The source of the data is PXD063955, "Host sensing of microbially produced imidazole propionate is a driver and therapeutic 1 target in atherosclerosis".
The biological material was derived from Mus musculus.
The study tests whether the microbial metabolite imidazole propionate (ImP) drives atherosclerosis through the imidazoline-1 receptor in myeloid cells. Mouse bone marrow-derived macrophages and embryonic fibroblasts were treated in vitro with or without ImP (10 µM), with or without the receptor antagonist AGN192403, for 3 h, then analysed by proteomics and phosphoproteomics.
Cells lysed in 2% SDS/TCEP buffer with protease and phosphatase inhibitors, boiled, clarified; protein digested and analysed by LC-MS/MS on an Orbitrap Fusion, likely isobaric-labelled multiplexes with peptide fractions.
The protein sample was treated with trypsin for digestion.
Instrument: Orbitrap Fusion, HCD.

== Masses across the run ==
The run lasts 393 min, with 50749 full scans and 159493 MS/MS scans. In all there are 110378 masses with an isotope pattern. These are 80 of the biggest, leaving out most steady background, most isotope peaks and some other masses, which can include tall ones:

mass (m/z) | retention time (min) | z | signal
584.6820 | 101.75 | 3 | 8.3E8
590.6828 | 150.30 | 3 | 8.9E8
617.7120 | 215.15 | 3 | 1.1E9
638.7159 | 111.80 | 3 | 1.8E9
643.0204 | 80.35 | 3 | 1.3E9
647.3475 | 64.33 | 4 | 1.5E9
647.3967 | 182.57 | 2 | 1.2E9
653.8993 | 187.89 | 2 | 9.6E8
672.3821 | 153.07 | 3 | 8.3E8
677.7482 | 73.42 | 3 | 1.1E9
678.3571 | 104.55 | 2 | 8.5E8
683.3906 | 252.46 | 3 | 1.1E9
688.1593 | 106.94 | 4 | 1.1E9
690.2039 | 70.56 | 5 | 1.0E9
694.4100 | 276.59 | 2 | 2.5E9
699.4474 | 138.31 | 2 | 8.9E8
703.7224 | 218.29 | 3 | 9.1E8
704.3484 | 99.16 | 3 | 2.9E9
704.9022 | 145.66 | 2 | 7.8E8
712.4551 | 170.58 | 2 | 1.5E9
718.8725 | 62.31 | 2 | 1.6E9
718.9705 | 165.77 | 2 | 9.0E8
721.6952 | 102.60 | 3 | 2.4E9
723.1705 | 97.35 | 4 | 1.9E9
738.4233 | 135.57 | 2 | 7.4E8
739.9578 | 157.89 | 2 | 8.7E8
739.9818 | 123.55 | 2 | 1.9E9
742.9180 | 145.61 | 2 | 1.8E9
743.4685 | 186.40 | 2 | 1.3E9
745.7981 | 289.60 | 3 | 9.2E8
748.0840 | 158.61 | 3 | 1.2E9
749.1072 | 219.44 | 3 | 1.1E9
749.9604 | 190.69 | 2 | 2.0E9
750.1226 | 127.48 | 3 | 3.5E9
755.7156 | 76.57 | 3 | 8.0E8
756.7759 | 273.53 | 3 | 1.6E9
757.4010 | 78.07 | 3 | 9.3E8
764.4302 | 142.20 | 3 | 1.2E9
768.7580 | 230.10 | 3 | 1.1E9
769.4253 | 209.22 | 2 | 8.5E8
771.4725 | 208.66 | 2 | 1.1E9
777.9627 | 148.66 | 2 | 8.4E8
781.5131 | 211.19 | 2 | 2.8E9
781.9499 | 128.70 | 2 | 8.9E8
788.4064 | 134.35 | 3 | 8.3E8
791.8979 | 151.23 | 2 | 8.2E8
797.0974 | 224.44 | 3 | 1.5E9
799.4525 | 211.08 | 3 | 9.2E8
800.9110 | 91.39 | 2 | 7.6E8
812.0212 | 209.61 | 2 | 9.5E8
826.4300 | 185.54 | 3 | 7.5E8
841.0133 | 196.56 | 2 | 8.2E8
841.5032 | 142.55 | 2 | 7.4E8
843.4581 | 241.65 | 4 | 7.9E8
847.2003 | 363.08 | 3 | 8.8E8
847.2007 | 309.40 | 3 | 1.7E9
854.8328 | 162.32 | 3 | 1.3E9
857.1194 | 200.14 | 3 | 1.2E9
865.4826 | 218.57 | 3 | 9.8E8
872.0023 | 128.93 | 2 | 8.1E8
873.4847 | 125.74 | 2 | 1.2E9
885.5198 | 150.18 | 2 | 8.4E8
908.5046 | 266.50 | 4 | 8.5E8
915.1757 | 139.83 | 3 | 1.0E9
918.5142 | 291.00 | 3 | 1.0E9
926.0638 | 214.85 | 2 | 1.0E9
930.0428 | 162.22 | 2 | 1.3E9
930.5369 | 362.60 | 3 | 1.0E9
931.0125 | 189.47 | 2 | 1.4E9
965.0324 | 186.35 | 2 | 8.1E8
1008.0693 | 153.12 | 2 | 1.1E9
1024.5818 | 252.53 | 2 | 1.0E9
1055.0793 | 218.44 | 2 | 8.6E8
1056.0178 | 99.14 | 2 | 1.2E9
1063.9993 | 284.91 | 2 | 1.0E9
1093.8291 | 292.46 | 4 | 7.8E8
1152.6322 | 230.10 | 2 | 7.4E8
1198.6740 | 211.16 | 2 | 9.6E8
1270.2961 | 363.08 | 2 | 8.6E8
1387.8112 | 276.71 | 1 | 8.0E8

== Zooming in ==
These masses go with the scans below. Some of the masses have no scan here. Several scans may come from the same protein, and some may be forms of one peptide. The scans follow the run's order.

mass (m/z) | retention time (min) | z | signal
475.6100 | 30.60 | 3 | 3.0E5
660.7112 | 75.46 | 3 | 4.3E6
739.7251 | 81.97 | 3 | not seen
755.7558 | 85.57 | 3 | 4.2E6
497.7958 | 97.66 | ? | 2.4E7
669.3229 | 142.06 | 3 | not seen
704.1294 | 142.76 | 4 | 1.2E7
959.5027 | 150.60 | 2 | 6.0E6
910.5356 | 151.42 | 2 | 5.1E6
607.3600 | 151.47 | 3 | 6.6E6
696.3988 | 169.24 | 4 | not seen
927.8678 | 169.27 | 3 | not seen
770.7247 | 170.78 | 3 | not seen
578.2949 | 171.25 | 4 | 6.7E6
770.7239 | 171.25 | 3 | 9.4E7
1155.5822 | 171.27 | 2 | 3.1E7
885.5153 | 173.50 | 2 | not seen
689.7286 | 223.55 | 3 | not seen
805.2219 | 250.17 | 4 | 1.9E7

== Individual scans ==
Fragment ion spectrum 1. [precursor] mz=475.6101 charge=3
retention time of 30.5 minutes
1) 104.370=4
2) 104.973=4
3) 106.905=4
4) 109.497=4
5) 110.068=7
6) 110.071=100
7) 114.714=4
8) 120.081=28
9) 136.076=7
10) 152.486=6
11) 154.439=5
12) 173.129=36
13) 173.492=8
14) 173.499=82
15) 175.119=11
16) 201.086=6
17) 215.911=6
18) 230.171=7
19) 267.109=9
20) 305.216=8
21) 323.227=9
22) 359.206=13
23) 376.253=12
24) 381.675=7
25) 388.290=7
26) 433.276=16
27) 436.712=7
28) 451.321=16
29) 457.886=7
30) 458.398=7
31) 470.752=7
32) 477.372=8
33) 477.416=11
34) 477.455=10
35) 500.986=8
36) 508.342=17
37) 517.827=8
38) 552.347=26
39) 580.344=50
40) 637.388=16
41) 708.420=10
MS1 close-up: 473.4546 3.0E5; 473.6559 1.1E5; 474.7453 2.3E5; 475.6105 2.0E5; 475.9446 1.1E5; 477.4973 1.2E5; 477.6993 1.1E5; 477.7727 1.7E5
Assignments: 110.071 Imm-H, 120.081 Imm-F, 201.086 int AE, 305.216 tag ion, 359.206 b4²⁺, 376.253 b1, 433.276 b2, 451.321 y1, 508.342 y2, 552.347 a3, 580.344 b3, 637.388 y3, 708.420 y4
ID: [+304.2071]-AGFHAEGK[+304.2071]
Posterior probability: 99%
From: Leucine-rich repeat-containing protein 40 (Lrrc40, Q9CRC8)

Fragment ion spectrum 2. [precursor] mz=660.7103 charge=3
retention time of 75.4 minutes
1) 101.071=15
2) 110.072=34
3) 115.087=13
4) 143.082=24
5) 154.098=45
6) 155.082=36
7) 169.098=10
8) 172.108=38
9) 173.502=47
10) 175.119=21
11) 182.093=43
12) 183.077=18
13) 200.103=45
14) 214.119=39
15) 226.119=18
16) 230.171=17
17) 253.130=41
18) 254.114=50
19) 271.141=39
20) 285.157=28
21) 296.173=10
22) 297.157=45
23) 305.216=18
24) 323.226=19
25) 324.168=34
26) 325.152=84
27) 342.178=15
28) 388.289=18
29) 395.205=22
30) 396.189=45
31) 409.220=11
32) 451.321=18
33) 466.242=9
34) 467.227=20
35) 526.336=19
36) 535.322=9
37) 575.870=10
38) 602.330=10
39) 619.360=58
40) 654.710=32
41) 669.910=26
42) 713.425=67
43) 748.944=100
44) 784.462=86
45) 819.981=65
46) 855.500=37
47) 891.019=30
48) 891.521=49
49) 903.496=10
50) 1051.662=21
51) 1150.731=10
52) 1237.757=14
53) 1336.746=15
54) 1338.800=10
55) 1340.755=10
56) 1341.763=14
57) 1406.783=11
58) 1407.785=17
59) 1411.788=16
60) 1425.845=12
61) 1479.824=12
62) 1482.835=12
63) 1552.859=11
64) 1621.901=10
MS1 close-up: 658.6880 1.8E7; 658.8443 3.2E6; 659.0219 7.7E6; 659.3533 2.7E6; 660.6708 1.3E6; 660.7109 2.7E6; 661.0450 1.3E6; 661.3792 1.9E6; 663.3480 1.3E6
Assignments: 101.071 a1, 115.087 int AA-CO, 143.082 int AA, 172.108 a2, 175.119 y1, 182.093 b2-H2O, 183.077 b2-NH3, 200.103 b2, 214.119 int AAA, 253.130 b3-H2O, 254.114 b3-NH3, 271.141 b3, 285.157 int AAAA, 305.216 tag ion, 324.168 b4-H2O, 325.152 b4-NH3, 342.178 b4, 395.205 b5-H2O, 396.189 b5-NH3, 409.220 y3, 466.242 b6-H2O, 467.227 b6-NH3, 526.336 y6²⁺, 575.870 y7²⁺, 602.330 y5-NH3, 619.360 y5, 654.710 p-H2O³⁺, 669.910 y9²⁺, 713.425 y10²⁺, 748.944 y11²⁺, 784.462 y12²⁺, 819.981 y13²⁺, 855.500 y14²⁺, 891.019 y15²⁺, 891.521 y15²⁺ M+1, 1051.662 y6, 1150.731 y7, 1237.757 y8, 1338.800 y9, 1425.845 y10
ID: QAAAAAASTSVK[+304.2071]PIFSR
Posterior probability: 99%
From: NADH dehydrogenase [ubiquinone] 1 alpha subcomplex subunit 6 (Ndufa6, Q9CQZ5)

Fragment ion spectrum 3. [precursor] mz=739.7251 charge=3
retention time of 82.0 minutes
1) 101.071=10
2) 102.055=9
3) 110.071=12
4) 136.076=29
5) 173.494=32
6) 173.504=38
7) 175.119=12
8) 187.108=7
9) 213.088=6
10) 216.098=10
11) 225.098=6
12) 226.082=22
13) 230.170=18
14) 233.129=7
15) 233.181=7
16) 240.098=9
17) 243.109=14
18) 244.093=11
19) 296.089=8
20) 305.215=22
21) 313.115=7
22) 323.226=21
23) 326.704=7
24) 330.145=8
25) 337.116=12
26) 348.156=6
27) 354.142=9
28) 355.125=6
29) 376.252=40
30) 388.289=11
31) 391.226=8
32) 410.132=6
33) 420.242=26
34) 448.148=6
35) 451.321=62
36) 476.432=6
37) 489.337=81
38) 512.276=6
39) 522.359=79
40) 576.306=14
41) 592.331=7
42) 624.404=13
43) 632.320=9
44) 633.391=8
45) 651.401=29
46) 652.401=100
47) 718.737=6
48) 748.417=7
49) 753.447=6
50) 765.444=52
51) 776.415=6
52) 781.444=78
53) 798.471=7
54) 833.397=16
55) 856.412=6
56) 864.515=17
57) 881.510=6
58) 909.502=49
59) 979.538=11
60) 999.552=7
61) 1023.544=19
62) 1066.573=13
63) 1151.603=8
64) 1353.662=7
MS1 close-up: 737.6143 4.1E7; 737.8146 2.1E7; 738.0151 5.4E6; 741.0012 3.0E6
Assignments: 101.071 Imm-Q, 102.055 Imm-E, 136.076 Imm-Y, 216.098 int QS, 226.082 int NE-H2O, 243.109 int QN, 244.093 int NE, 305.215 tag ion, 376.252 b1, 451.321 y1, 489.337 b2, 522.359 y2, 624.404 a3, 633.391 y3-H2O, 651.401 y3, 652.401 b3, 748.417 y4-NH3, 753.447 a4, 765.444 y4, 781.444 b4, 856.412 y12-NH3²⁺, 864.515 y5, 881.510 a5, 909.502 b5, 979.538 y6, 1023.544 b6, 1066.573 y7, 1151.603 b7, 1353.662 b9
ID: [+304.2071]-ALYEQNQSDVNEAK[+304.2071]
Posterior probability: 99%
From: DNA replication complex GINS protein PSF1 (Gins1, Q9CZ15)

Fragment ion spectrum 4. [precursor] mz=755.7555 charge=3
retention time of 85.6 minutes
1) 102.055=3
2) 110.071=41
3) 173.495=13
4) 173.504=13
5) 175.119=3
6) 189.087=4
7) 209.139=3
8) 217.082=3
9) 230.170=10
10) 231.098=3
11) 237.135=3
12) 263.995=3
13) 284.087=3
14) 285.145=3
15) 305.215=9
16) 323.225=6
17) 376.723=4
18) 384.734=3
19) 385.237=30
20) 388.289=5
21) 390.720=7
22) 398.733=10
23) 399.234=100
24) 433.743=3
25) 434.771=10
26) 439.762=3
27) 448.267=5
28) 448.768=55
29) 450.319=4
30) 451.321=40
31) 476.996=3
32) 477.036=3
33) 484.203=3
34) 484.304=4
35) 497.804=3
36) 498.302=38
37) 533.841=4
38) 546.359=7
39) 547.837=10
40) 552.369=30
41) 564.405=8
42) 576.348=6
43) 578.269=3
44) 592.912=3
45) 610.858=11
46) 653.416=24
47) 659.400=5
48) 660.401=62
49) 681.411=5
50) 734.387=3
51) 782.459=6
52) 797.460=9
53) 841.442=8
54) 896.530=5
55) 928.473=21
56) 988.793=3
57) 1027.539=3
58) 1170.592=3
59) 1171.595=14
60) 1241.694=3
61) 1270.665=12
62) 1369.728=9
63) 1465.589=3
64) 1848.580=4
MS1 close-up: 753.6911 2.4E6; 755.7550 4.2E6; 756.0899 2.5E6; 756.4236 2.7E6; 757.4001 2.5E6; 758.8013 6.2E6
Assignments: 102.055 Imm-E, 110.071 Imm-H, 209.139 int HV-CO, 231.098 int ET, 237.135 int HV, 305.215 tag ion, 390.720 b5-NH3²⁺, 399.234 b5²⁺, 439.762 b6-H2O²⁺, 448.768 b6²⁺, 451.321 y1, 498.302 b7²⁺, 546.359 b3, 547.837 b8²⁺, 552.369 y2, 576.348 b9²⁺, 610.858 b10-H2O²⁺, 660.401 b4, 681.411 y3, 797.460 b5, 841.442 y4, 896.530 b6, 928.473 y5, 1027.539 y6, 1171.595 y8, 1270.665 y9, 1369.728 y10
ID: [+304.2071]-GLANHVVVGSVSC[+57.0215]ETK[+304.2071]
Posterior probability: 99%
From: Rho family-interacting cell polarization regulator 1 (Ripor1, Q68FE6)

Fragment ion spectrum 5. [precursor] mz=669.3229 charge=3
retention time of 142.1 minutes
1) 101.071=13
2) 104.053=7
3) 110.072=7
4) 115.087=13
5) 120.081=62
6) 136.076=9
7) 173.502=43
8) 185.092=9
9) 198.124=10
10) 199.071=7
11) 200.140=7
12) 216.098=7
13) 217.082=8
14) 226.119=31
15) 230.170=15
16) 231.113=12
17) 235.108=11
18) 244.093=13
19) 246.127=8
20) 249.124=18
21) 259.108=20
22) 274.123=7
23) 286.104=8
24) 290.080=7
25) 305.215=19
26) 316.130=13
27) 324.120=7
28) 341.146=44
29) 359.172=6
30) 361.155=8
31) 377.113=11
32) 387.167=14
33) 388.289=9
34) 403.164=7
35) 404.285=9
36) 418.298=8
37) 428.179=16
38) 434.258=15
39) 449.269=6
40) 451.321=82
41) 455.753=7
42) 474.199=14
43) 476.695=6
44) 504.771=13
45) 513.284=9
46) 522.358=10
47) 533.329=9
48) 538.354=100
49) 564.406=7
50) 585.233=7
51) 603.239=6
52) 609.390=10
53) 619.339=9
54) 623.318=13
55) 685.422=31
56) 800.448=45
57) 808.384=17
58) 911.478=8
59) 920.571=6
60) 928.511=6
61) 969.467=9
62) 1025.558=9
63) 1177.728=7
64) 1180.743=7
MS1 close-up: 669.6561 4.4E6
Assignments: 101.071 Imm-Q, 120.081 Imm-F, 185.092 int SP, 198.124 int PQ-CO, 199.071 int SE-H2O, 216.098 int GAS, 217.082 int SE, 226.119 int PQ, 235.108 int FS, 244.093 int QD, 246.127 int C[+57.0215]I-CO, 249.124 a2, 259.108 b2-H2O, 274.123 int C[+57.0215]I, 290.080 int EC[+57.0215], 305.215 tag ion, 316.130 b3-H2O, 341.146 int PQD, 361.155 int C[+57.0215]IS, 377.113 int SEC[+57.0215], 387.167 b4-H2O, 403.164 int EC[+57.0215]I, 428.179 int SPQD, 451.321 y1, 455.753 y5-H2O²⁺, 474.199 b5-H2O, 504.771 y6-NH3²⁺, 513.284 y6²⁺, 538.354 y2, 603.239 b6-H2O, 685.422 y3, 800.448 y4, 911.478 y5-NH3, 928.511 y5, 1025.558 y6
ID: EFGASEC[+57.0215]ISPQDFSK[+304.2071]
Posterior probability: 90%
From: Alcohol dehydrogenase class-3 (Adh5, P28474)

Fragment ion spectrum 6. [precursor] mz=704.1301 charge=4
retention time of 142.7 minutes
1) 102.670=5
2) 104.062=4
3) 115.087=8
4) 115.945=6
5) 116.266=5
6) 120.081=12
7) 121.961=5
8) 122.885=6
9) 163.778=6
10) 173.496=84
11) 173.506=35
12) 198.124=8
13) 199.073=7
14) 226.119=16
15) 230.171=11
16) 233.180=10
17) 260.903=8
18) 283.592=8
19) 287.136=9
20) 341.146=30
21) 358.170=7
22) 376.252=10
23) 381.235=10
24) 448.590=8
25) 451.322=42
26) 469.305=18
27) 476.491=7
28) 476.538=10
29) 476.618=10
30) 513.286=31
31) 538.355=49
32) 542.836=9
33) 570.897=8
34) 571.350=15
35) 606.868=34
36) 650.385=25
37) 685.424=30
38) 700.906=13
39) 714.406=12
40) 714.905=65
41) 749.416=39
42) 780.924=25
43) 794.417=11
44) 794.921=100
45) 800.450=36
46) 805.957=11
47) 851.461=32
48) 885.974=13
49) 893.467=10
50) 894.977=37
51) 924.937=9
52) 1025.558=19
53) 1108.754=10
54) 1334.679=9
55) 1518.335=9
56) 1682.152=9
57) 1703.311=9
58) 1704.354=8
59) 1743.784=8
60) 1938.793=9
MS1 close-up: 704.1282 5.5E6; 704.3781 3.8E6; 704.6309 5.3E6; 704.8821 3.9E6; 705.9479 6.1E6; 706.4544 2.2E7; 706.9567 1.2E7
Against scan 5, the neutral mass is about 807.54 Da heavier. Shared peaks include that scan's y1, y2, y3, y4, y6 and y6²⁺.
Assignments: 120.081 Imm-F, 198.124 int PQ-CO, 226.119 int PQ, 341.146 int PQD, 376.252 b1, 451.322 y1, 469.305 b3²⁺, 513.286 y6²⁺, 538.355 y2, 542.836 b4²⁺, 571.350 b5²⁺, 606.868 b6²⁺, 650.385 b7²⁺, 685.424 y3, 714.905 b8²⁺, 794.921 b9²⁺, 800.450 y4, 851.461 b10²⁺, 885.974 b11-H2O²⁺, 894.977 b11²⁺, 1025.558 y6
ID: [+304.2071]-AK[+304.2071]EFGASEC[+57.0215]ISPQDFSK[+304.2071]
Posterior probability: 99%
From: Alcohol dehydrogenase class-3 (Adh5, P28474)

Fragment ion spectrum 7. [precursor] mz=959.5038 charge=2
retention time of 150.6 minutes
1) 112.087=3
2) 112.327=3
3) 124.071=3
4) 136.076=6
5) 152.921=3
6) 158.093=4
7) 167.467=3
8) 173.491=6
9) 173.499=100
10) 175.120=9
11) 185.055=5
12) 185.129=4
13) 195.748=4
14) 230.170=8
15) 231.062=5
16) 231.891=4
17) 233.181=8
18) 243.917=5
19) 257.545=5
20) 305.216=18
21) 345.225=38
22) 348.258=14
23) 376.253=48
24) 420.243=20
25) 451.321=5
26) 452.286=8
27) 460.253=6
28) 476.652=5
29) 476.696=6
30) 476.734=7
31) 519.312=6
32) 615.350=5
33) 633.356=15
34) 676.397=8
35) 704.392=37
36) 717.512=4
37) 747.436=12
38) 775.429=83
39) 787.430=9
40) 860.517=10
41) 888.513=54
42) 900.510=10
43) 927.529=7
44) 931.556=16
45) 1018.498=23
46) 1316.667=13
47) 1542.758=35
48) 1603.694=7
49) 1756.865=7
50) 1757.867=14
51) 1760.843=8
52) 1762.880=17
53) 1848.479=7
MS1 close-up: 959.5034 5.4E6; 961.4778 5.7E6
Assignments: 112.087 Imm-R-NH3, 158.093 y1-NH3, 175.120 y1, 305.216 tag ion, 345.225 y3, 348.258 a1, 376.253 b1, 460.253 y4, 787.430 b5, 900.510 b6, 1018.498 y9, 1316.667 y12, 1542.758 y14
ID: [+304.2071]-APEGQLPAFNEDGLR
Posterior probability: 99%
From: DNA replication complex GINS protein PSF1 (Gins1, Q9CZ15)

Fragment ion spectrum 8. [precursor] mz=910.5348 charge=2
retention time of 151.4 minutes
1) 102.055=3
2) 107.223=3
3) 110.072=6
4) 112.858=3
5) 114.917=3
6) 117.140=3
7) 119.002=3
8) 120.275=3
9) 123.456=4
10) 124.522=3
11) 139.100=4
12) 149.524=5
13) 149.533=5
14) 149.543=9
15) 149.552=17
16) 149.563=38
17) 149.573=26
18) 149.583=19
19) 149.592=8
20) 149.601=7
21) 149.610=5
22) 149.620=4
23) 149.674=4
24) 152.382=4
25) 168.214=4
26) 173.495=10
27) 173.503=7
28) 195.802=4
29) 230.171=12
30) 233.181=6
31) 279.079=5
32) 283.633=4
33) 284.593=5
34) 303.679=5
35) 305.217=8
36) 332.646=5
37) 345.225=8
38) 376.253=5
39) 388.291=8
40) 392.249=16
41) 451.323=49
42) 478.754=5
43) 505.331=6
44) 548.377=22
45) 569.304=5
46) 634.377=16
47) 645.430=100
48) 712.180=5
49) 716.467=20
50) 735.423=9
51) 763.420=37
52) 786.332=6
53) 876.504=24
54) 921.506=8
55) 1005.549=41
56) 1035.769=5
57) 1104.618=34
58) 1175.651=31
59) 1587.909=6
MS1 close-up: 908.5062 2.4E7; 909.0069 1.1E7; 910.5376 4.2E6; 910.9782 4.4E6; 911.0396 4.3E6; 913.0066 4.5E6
Assignments: 102.055 Imm-E, 305.217 tag ion, 392.249 b1, 451.323 y1, 505.331 b2, 548.377 y2, 634.377 b3, 645.430 y3, 716.467 y4, 735.423 a4, 763.420 b4, 876.504 b5, 1005.549 b6, 1104.618 b7, 1175.651 b8
ID: [+304.2071]-SIEEIEVAPPK[+304.2071]
Posterior probability: 99%
From: Alcohol dehydrogenase class-3 (Adh5, P28474) (or a close relative)

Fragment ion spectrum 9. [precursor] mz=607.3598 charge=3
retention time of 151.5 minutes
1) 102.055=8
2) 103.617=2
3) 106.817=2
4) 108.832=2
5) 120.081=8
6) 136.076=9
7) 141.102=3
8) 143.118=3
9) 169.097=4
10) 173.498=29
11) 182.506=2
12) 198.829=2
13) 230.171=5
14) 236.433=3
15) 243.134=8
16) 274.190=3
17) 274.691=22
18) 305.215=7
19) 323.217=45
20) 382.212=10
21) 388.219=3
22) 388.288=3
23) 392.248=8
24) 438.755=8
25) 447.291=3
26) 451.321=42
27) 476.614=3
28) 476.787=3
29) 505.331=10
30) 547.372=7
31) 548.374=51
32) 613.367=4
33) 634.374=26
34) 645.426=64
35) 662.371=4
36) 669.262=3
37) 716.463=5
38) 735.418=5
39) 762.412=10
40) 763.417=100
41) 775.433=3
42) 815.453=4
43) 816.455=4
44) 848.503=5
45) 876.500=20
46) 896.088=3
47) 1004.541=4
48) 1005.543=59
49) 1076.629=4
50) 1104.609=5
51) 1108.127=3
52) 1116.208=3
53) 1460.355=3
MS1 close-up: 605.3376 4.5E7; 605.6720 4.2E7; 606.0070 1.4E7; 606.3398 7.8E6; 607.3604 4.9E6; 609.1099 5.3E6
Same neutral mass as scan 8, in a different charge state and at about the same time. The peaks in common include that scan's b4, b5, b6, b7, y1, y2, y3 and y4.
Assignments: 102.055 Imm-E, 141.102 int AP-CO, 169.097 int AP, 243.134 int IE, 274.691 y2²⁺, 305.215 tag ion, 323.217 y3²⁺, 392.248 b1, 451.321 y1, 505.331 b2, 548.374 y2, 634.374 b3, 645.426 y3, 716.463 y4, 735.418 a4, 763.417 b4, 848.503 a5, 876.500 b5, 1005.543 b6, 1104.609 b7
ID: [+304.2071]-SIEEIEVAPPK[+304.2071]
Posterior probability: 99%
From: Alcohol dehydrogenase class-3 (Adh5, P28474) (or a close relative)

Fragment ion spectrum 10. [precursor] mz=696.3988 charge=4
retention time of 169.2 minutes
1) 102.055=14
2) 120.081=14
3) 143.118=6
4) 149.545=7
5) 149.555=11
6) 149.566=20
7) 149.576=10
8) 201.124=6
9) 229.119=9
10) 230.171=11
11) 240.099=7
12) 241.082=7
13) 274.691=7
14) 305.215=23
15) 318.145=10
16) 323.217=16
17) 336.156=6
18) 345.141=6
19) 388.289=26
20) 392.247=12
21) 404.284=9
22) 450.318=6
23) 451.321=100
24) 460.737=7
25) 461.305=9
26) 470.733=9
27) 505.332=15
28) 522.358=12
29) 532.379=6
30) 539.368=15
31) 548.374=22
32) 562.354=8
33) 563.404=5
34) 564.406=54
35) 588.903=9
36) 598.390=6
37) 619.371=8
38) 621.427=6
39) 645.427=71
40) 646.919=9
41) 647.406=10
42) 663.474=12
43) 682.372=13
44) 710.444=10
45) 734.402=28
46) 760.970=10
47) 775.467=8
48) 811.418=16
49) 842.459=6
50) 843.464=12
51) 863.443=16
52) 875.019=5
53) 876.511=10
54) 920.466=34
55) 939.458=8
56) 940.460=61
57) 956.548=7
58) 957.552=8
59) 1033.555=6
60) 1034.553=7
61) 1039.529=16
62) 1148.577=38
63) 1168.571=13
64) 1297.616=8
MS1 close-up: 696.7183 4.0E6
Assignments: 102.055 Imm-E, 201.124 int LD-CO, 229.119 int LD, 274.691 y2²⁺, 305.215 tag ion, 323.217 y3²⁺, 345.141 int TQD, 392.247 b1, 451.321 y1, 505.332 b2, 532.379 int VK[+304.2071], 539.368 y4²⁺, 548.374 y2, 562.354 b3, 588.903 y5²⁺, 619.371 b4, 645.427 y3, 647.406 int DVK[+304.2071], 710.444 y7²⁺, 734.402 b5, 760.970 y8²⁺, 775.467 int QDVK[+304.2071], 863.443 b6, 875.019 y10²⁺, 920.466 b7, 1033.555 b8, 1034.553 b8 M+1, 1148.577 b9
ID: [+304.2071]-SLGGDEGLDITQDVK[+304.2071]PPK[+304.2071] as its M+1 isotope
Posterior probability: 99%
From: DNA replication complex GINS protein PSF1 (Gins1, Q9CZ15)

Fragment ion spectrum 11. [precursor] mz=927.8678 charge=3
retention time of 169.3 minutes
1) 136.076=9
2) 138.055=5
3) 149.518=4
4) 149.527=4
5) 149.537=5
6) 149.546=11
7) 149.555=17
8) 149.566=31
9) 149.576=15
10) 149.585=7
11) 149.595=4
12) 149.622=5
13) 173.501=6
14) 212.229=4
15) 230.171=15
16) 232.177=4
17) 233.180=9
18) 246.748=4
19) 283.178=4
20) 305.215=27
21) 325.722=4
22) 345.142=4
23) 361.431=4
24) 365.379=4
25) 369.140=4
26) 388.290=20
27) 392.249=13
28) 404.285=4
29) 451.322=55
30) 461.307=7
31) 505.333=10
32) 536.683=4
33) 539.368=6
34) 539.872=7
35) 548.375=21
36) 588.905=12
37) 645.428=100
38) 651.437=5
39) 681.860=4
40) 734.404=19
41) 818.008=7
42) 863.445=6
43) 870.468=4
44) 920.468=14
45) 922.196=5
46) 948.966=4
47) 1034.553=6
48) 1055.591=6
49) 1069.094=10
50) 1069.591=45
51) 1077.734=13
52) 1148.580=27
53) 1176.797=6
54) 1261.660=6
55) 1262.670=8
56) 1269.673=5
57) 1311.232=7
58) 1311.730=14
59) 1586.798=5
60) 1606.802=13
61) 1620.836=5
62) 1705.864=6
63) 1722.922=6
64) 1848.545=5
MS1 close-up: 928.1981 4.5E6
Assignments: 305.215 tag ion, 345.142 int TQD, 392.249 b1, 451.322 y1, 505.333 b2, 539.368 y4²⁺, 539.872 y4²⁺ M+1, 548.375 y2, 588.905 y5²⁺, 645.428 y3, 734.404 b5, 863.445 b6, 920.468 b7, 922.196 p-NH3³⁺, 1069.094 b15²⁺, 1077.734 y4, 1148.580 b9, 1176.797 y5, 1261.660 b10, 1262.670 b10 M+1
ID: [+304.2071]-SLGGDEGLDITQDVK[+304.2071]PPK[+304.2071]
Posterior probability: 99%
From: DNA replication complex GINS protein PSF1 (Gins1, Q9CZ15)

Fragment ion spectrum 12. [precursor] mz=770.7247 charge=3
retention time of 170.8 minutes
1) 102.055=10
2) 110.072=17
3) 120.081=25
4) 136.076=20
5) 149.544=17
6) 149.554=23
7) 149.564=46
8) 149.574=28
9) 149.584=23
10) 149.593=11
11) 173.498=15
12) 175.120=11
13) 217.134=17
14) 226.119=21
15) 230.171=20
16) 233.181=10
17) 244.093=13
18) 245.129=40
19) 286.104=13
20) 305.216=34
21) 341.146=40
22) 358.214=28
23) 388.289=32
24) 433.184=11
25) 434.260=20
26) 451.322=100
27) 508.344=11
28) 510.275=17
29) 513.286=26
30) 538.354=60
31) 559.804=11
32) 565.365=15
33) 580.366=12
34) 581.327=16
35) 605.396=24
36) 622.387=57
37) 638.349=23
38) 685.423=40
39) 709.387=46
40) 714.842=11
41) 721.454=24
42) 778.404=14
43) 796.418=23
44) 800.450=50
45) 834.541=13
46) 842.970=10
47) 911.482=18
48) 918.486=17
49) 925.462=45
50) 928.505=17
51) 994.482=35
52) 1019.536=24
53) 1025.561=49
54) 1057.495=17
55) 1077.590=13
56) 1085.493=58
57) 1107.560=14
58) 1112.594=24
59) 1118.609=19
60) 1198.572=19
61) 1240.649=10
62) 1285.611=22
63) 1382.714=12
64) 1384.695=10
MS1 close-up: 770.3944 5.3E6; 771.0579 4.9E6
Against scan 5, this peptide measures about 304.21 Da heavier. Shared peaks include that scan's y1, y2, y3, y4, y5, y6 and y6²⁺.
Assignments: 102.055 Imm-E, 120.081 Imm-F, 226.119 int PQ, 244.093 int QD, 305.216 tag ion, 341.146 int PQD, 434.260 b1, 451.322 y1, 513.286 y6²⁺, 538.354 y2, 581.327 b2, 638.349 b3, 685.423 y3, 709.387 b4, 778.404 b5-H2O, 796.418 b5, 800.450 y4, 911.482 y5-NH3, 925.462 b6, 928.505 y5, 1025.561 y6, 1057.495 a7, 1085.493 b7, 1112.594 y7, 1198.572 b8, 1285.611 b9
ID: [+304.2071]-EFGASEC[+57.0215]ISPQDFSK[+304.2071]
Posterior probability: 99%
From: Alcohol dehydrogenase class-3 (Adh5, P28474)

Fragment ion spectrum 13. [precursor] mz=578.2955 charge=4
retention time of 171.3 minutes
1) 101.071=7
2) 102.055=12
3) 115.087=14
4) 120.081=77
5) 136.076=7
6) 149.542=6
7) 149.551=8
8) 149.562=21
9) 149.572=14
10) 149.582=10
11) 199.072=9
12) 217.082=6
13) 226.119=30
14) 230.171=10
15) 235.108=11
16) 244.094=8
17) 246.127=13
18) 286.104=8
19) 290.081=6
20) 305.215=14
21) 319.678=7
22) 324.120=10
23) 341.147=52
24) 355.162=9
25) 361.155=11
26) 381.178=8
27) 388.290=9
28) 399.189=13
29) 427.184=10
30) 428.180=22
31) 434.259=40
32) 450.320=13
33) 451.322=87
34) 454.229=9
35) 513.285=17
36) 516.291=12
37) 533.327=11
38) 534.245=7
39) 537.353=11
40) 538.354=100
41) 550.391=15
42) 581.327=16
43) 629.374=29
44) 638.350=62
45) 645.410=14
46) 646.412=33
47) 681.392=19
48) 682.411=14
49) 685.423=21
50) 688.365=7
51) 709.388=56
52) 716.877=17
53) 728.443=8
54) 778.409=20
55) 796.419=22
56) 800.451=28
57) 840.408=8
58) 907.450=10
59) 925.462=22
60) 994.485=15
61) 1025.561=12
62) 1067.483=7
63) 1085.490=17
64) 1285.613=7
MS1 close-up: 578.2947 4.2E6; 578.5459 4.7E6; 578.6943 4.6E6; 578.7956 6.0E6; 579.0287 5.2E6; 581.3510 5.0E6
The same neutral mass as scan 12, in a different charge state and at about the same time. Shared peaks include scan 12's b7, b9, y1, y2, y3, y4, y6 and y6²⁺.
Assignments: 101.071 Imm-Q, 102.055 Imm-E, 120.081 Imm-F, 199.072 int SE-H2O, 217.082 int SE, 226.119 int PQ, 235.108 int FS, 244.094 int QD, 290.081 int EC[+57.0215], 305.215 tag ion, 341.147 int PQD, 361.155 int C[+57.0215]IS, 428.180 int SPQD, 434.259 b1, 451.322 y1, 513.285 y6²⁺, 538.354 y2, 581.327 b2, 638.350 b3, 681.392 a4, 685.423 y3, 709.388 b4, 778.409 b5-H2O, 796.419 b5, 800.451 y4, 907.450 b6-H2O, 925.462 b6, 1025.561 y6, 1067.483 b7-H2O, 1085.490 b7, 1285.613 b9
ID: [+304.2071]-EFGASEC[+57.0215]ISPQDFSK[+304.2071]
Posterior probability: 99%
From: Alcohol dehydrogenase class-3 (Adh5, P28474)

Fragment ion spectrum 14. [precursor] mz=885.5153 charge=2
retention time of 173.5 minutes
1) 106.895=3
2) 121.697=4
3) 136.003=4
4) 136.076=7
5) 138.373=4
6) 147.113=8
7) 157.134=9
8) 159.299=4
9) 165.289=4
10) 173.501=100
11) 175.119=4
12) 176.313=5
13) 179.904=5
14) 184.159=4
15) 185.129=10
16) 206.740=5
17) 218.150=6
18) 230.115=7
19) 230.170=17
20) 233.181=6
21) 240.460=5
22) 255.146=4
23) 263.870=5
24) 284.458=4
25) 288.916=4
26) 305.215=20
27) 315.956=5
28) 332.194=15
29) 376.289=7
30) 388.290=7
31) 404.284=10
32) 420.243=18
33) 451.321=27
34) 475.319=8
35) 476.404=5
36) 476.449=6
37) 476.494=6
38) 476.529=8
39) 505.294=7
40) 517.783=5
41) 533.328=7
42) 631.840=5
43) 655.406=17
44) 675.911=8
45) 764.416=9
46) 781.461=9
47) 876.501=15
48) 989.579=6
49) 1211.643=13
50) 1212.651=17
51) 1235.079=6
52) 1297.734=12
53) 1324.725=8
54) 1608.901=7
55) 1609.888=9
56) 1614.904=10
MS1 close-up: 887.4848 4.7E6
Assignments: 305.215 tag ion, 376.289 a1, 404.284 b1, 451.321 y1, 475.319 b2, 781.461 y4, 876.501 b6, 989.579 b7
ID: [+304.2071]-VAGC[+57.0215]LALGC[+57.0215]IK[+304.2071]
Posterior probability: 98%
From: Rho family-interacting cell polarization regulator 1 (Ripor1, Q68FE6)

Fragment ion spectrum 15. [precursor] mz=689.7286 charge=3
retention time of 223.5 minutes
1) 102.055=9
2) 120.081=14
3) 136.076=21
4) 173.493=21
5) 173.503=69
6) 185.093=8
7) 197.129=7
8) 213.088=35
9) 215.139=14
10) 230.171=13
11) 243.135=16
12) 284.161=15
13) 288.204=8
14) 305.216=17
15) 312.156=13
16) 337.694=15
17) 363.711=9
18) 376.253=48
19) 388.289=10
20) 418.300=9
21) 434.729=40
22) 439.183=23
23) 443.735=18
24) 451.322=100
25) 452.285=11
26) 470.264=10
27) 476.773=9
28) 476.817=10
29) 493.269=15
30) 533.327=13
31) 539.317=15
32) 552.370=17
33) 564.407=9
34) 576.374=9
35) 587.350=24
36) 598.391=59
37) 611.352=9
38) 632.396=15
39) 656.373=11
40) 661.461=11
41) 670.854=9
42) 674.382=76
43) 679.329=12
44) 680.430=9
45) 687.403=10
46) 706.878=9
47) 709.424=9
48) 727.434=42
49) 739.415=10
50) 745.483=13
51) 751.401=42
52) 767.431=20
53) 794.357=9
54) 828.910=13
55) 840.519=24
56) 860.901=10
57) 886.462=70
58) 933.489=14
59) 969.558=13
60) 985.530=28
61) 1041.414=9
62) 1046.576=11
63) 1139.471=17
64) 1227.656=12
Assignments: 102.055 Imm-E, 120.081 Imm-F, 185.093 int SP, 213.088 int PD, 215.139 int LE-CO, 243.135 int LE, 305.216 tag ion, 312.156 int PDV, 376.253 b1, 451.322 y1, 476.773 y5-NH3²⁺, 587.350 b3, 598.391 y2, 656.373 b4-H2O, 674.382 b4, 709.424 y3-H2O, 727.434 y3, 840.519 y4, 886.462 b6, 969.558 y5, 985.530 b7, 1227.656 b9
ID: [+304.2071]-APNSPDVLEIEFK[+304.2071]
Posterior probability: 99%
From: Argininosuccinate synthase (Ass1, P16460)

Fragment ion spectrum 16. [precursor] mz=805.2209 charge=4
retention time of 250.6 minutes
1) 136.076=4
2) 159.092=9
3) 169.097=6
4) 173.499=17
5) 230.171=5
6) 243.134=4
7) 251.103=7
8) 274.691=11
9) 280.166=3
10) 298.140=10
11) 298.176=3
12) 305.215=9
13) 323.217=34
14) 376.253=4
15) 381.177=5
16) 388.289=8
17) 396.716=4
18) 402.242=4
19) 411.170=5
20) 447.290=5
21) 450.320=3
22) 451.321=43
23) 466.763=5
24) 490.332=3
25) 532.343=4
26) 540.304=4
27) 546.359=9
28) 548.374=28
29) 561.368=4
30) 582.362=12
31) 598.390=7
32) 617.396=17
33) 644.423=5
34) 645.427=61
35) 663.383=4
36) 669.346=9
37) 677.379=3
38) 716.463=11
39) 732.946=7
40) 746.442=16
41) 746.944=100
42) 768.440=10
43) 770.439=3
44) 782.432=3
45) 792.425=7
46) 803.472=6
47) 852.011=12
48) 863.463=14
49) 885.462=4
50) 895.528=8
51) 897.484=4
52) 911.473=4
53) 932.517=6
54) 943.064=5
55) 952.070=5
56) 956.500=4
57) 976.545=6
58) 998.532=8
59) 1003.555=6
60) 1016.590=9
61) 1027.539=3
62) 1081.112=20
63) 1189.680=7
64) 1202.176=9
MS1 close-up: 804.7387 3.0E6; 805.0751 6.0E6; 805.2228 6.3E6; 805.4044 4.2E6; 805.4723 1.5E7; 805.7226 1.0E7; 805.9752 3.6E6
Relative to scan 9, this peptide measures about 1397.80 Da heavier. Shared peaks include that scan's y1, y2, y2²⁺, y3, y3²⁺ and y4.
Assignments: 159.092 Imm-W, 169.097 int AP, 243.134 int IE, 274.691 y2²⁺, 280.166 int PLS-H2O, 298.176 int PLS, 305.215 tag ion, 323.217 y3²⁺, 376.253 b1, 447.290 b2, 451.321 y1, 490.332 int GK[+304.2071], 540.304 int PLSIE, 546.359 b3, 548.374 y2, 561.368 int AGK[+304.2071], 617.396 b4, 645.427 y3, 669.346 int PLSIEE, 716.463 y4, 746.944 b9²⁺, 803.472 b5, 852.011 b11²⁺, 895.528 b12²⁺, 932.517 b6, 943.064 b13-H2O²⁺, 952.070 b13²⁺, 1003.555 b7, 1016.590 b14²⁺, 1081.112 b15²⁺, 1202.176 b17²⁺
ID: [+304.2071]-AAVAWEAGK[+304.2071]PLSIEEIEVAPPK[+304.2071]
Posterior probability: 99%
From: Alcohol dehydrogenase class-3 (Adh5, P28474)

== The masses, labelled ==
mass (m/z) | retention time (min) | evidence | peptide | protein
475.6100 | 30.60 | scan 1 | [+304.2071]-AGFHAEGK[+304.2071] | Lrrc40
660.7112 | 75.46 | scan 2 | QAAAAAASTSVK[+304.2071]PIFSR | Ndufa6
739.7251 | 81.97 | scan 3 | [+304.2071]-ALYEQNQSDVNEAK[+304.2071] | Gins1
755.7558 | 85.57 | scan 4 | [+304.2071]-GLANHVVVGSVSC[+57.0215]ETK[+304.2071] | Ripor1
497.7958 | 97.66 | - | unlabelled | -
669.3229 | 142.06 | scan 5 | EFGASEC[+57.0215]ISPQDFSK[+304.2071] | Adh5
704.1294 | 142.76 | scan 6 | [+304.2071]-AK[+304.2071]EFGASEC[+57.0215]ISPQDFSK[+304.2071] | Adh5
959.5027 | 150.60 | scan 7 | [+304.2071]-APEGQLPAFNEDGLR | Gins1
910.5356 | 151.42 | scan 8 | [+304.2071]-SIEEIEVAPPK[+304.2071] | Adh5 (or a close relative)
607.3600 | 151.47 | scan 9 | [+304.2071]-SIEEIEVAPPK[+304.2071] | Adh5 (or a close relative)
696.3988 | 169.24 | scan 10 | [+304.2071]-SLGGDEGLDITQDVK[+304.2071]PPK[+304.2071] as its M+1 isotope | Gins1
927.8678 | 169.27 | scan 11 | [+304.2071]-SLGGDEGLDITQDVK[+304.2071]PPK[+304.2071] | Gins1
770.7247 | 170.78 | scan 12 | [+304.2071]-EFGASEC[+57.0215]ISPQDFSK[+304.2071] | Adh5
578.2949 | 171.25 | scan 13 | [+304.2071]-EFGASEC[+57.0215]ISPQDFSK[+304.2071] | Adh5
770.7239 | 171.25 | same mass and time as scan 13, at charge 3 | [+304.2071]-EFGASEC[+57.0215]ISPQDFSK[+304.2071] | Adh5
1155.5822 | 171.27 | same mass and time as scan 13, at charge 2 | [+304.2071]-EFGASEC[+57.0215]ISPQDFSK[+304.2071] | Adh5
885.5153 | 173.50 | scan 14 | [+304.2071]-VAGC[+57.0215]LALGC[+57.0215]IK[+304.2071] | Ripor1
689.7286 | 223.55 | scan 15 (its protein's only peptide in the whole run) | [+304.2071]-APNSPDVLEIEFK[+304.2071] | Ass1 (rests on one peptide)
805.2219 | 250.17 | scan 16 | [+304.2071]-AAVAWEAGK[+304.2071]PLSIEEIEVAPPK[+304.2071] | Adh5

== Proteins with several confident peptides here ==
- Scans 3, 7, 10 and 11: 3 peptides of DNA replication complex GINS protein PSF1 (Gins1, Q9CZ15). These scans cover residues 16-30, 38-51 and 127-144 of its 196 residues.
- Scans 4 and 14: 2 peptides of Rho family-interacting cell polarization regulator 1 (Ripor1, Q68FE6). These scans cover residues 273-288 and 1151-1161 of its 1223 residues.
- Scans 5, 6, 8, 9, 12, 13 and 16: 4 peptides of Alcohol dehydrogenase class-3 (Adh5, P28474). These scans cover residues 10-31 and 232-248 of its 374 residues. 1 of the peptides could also come from a close relative.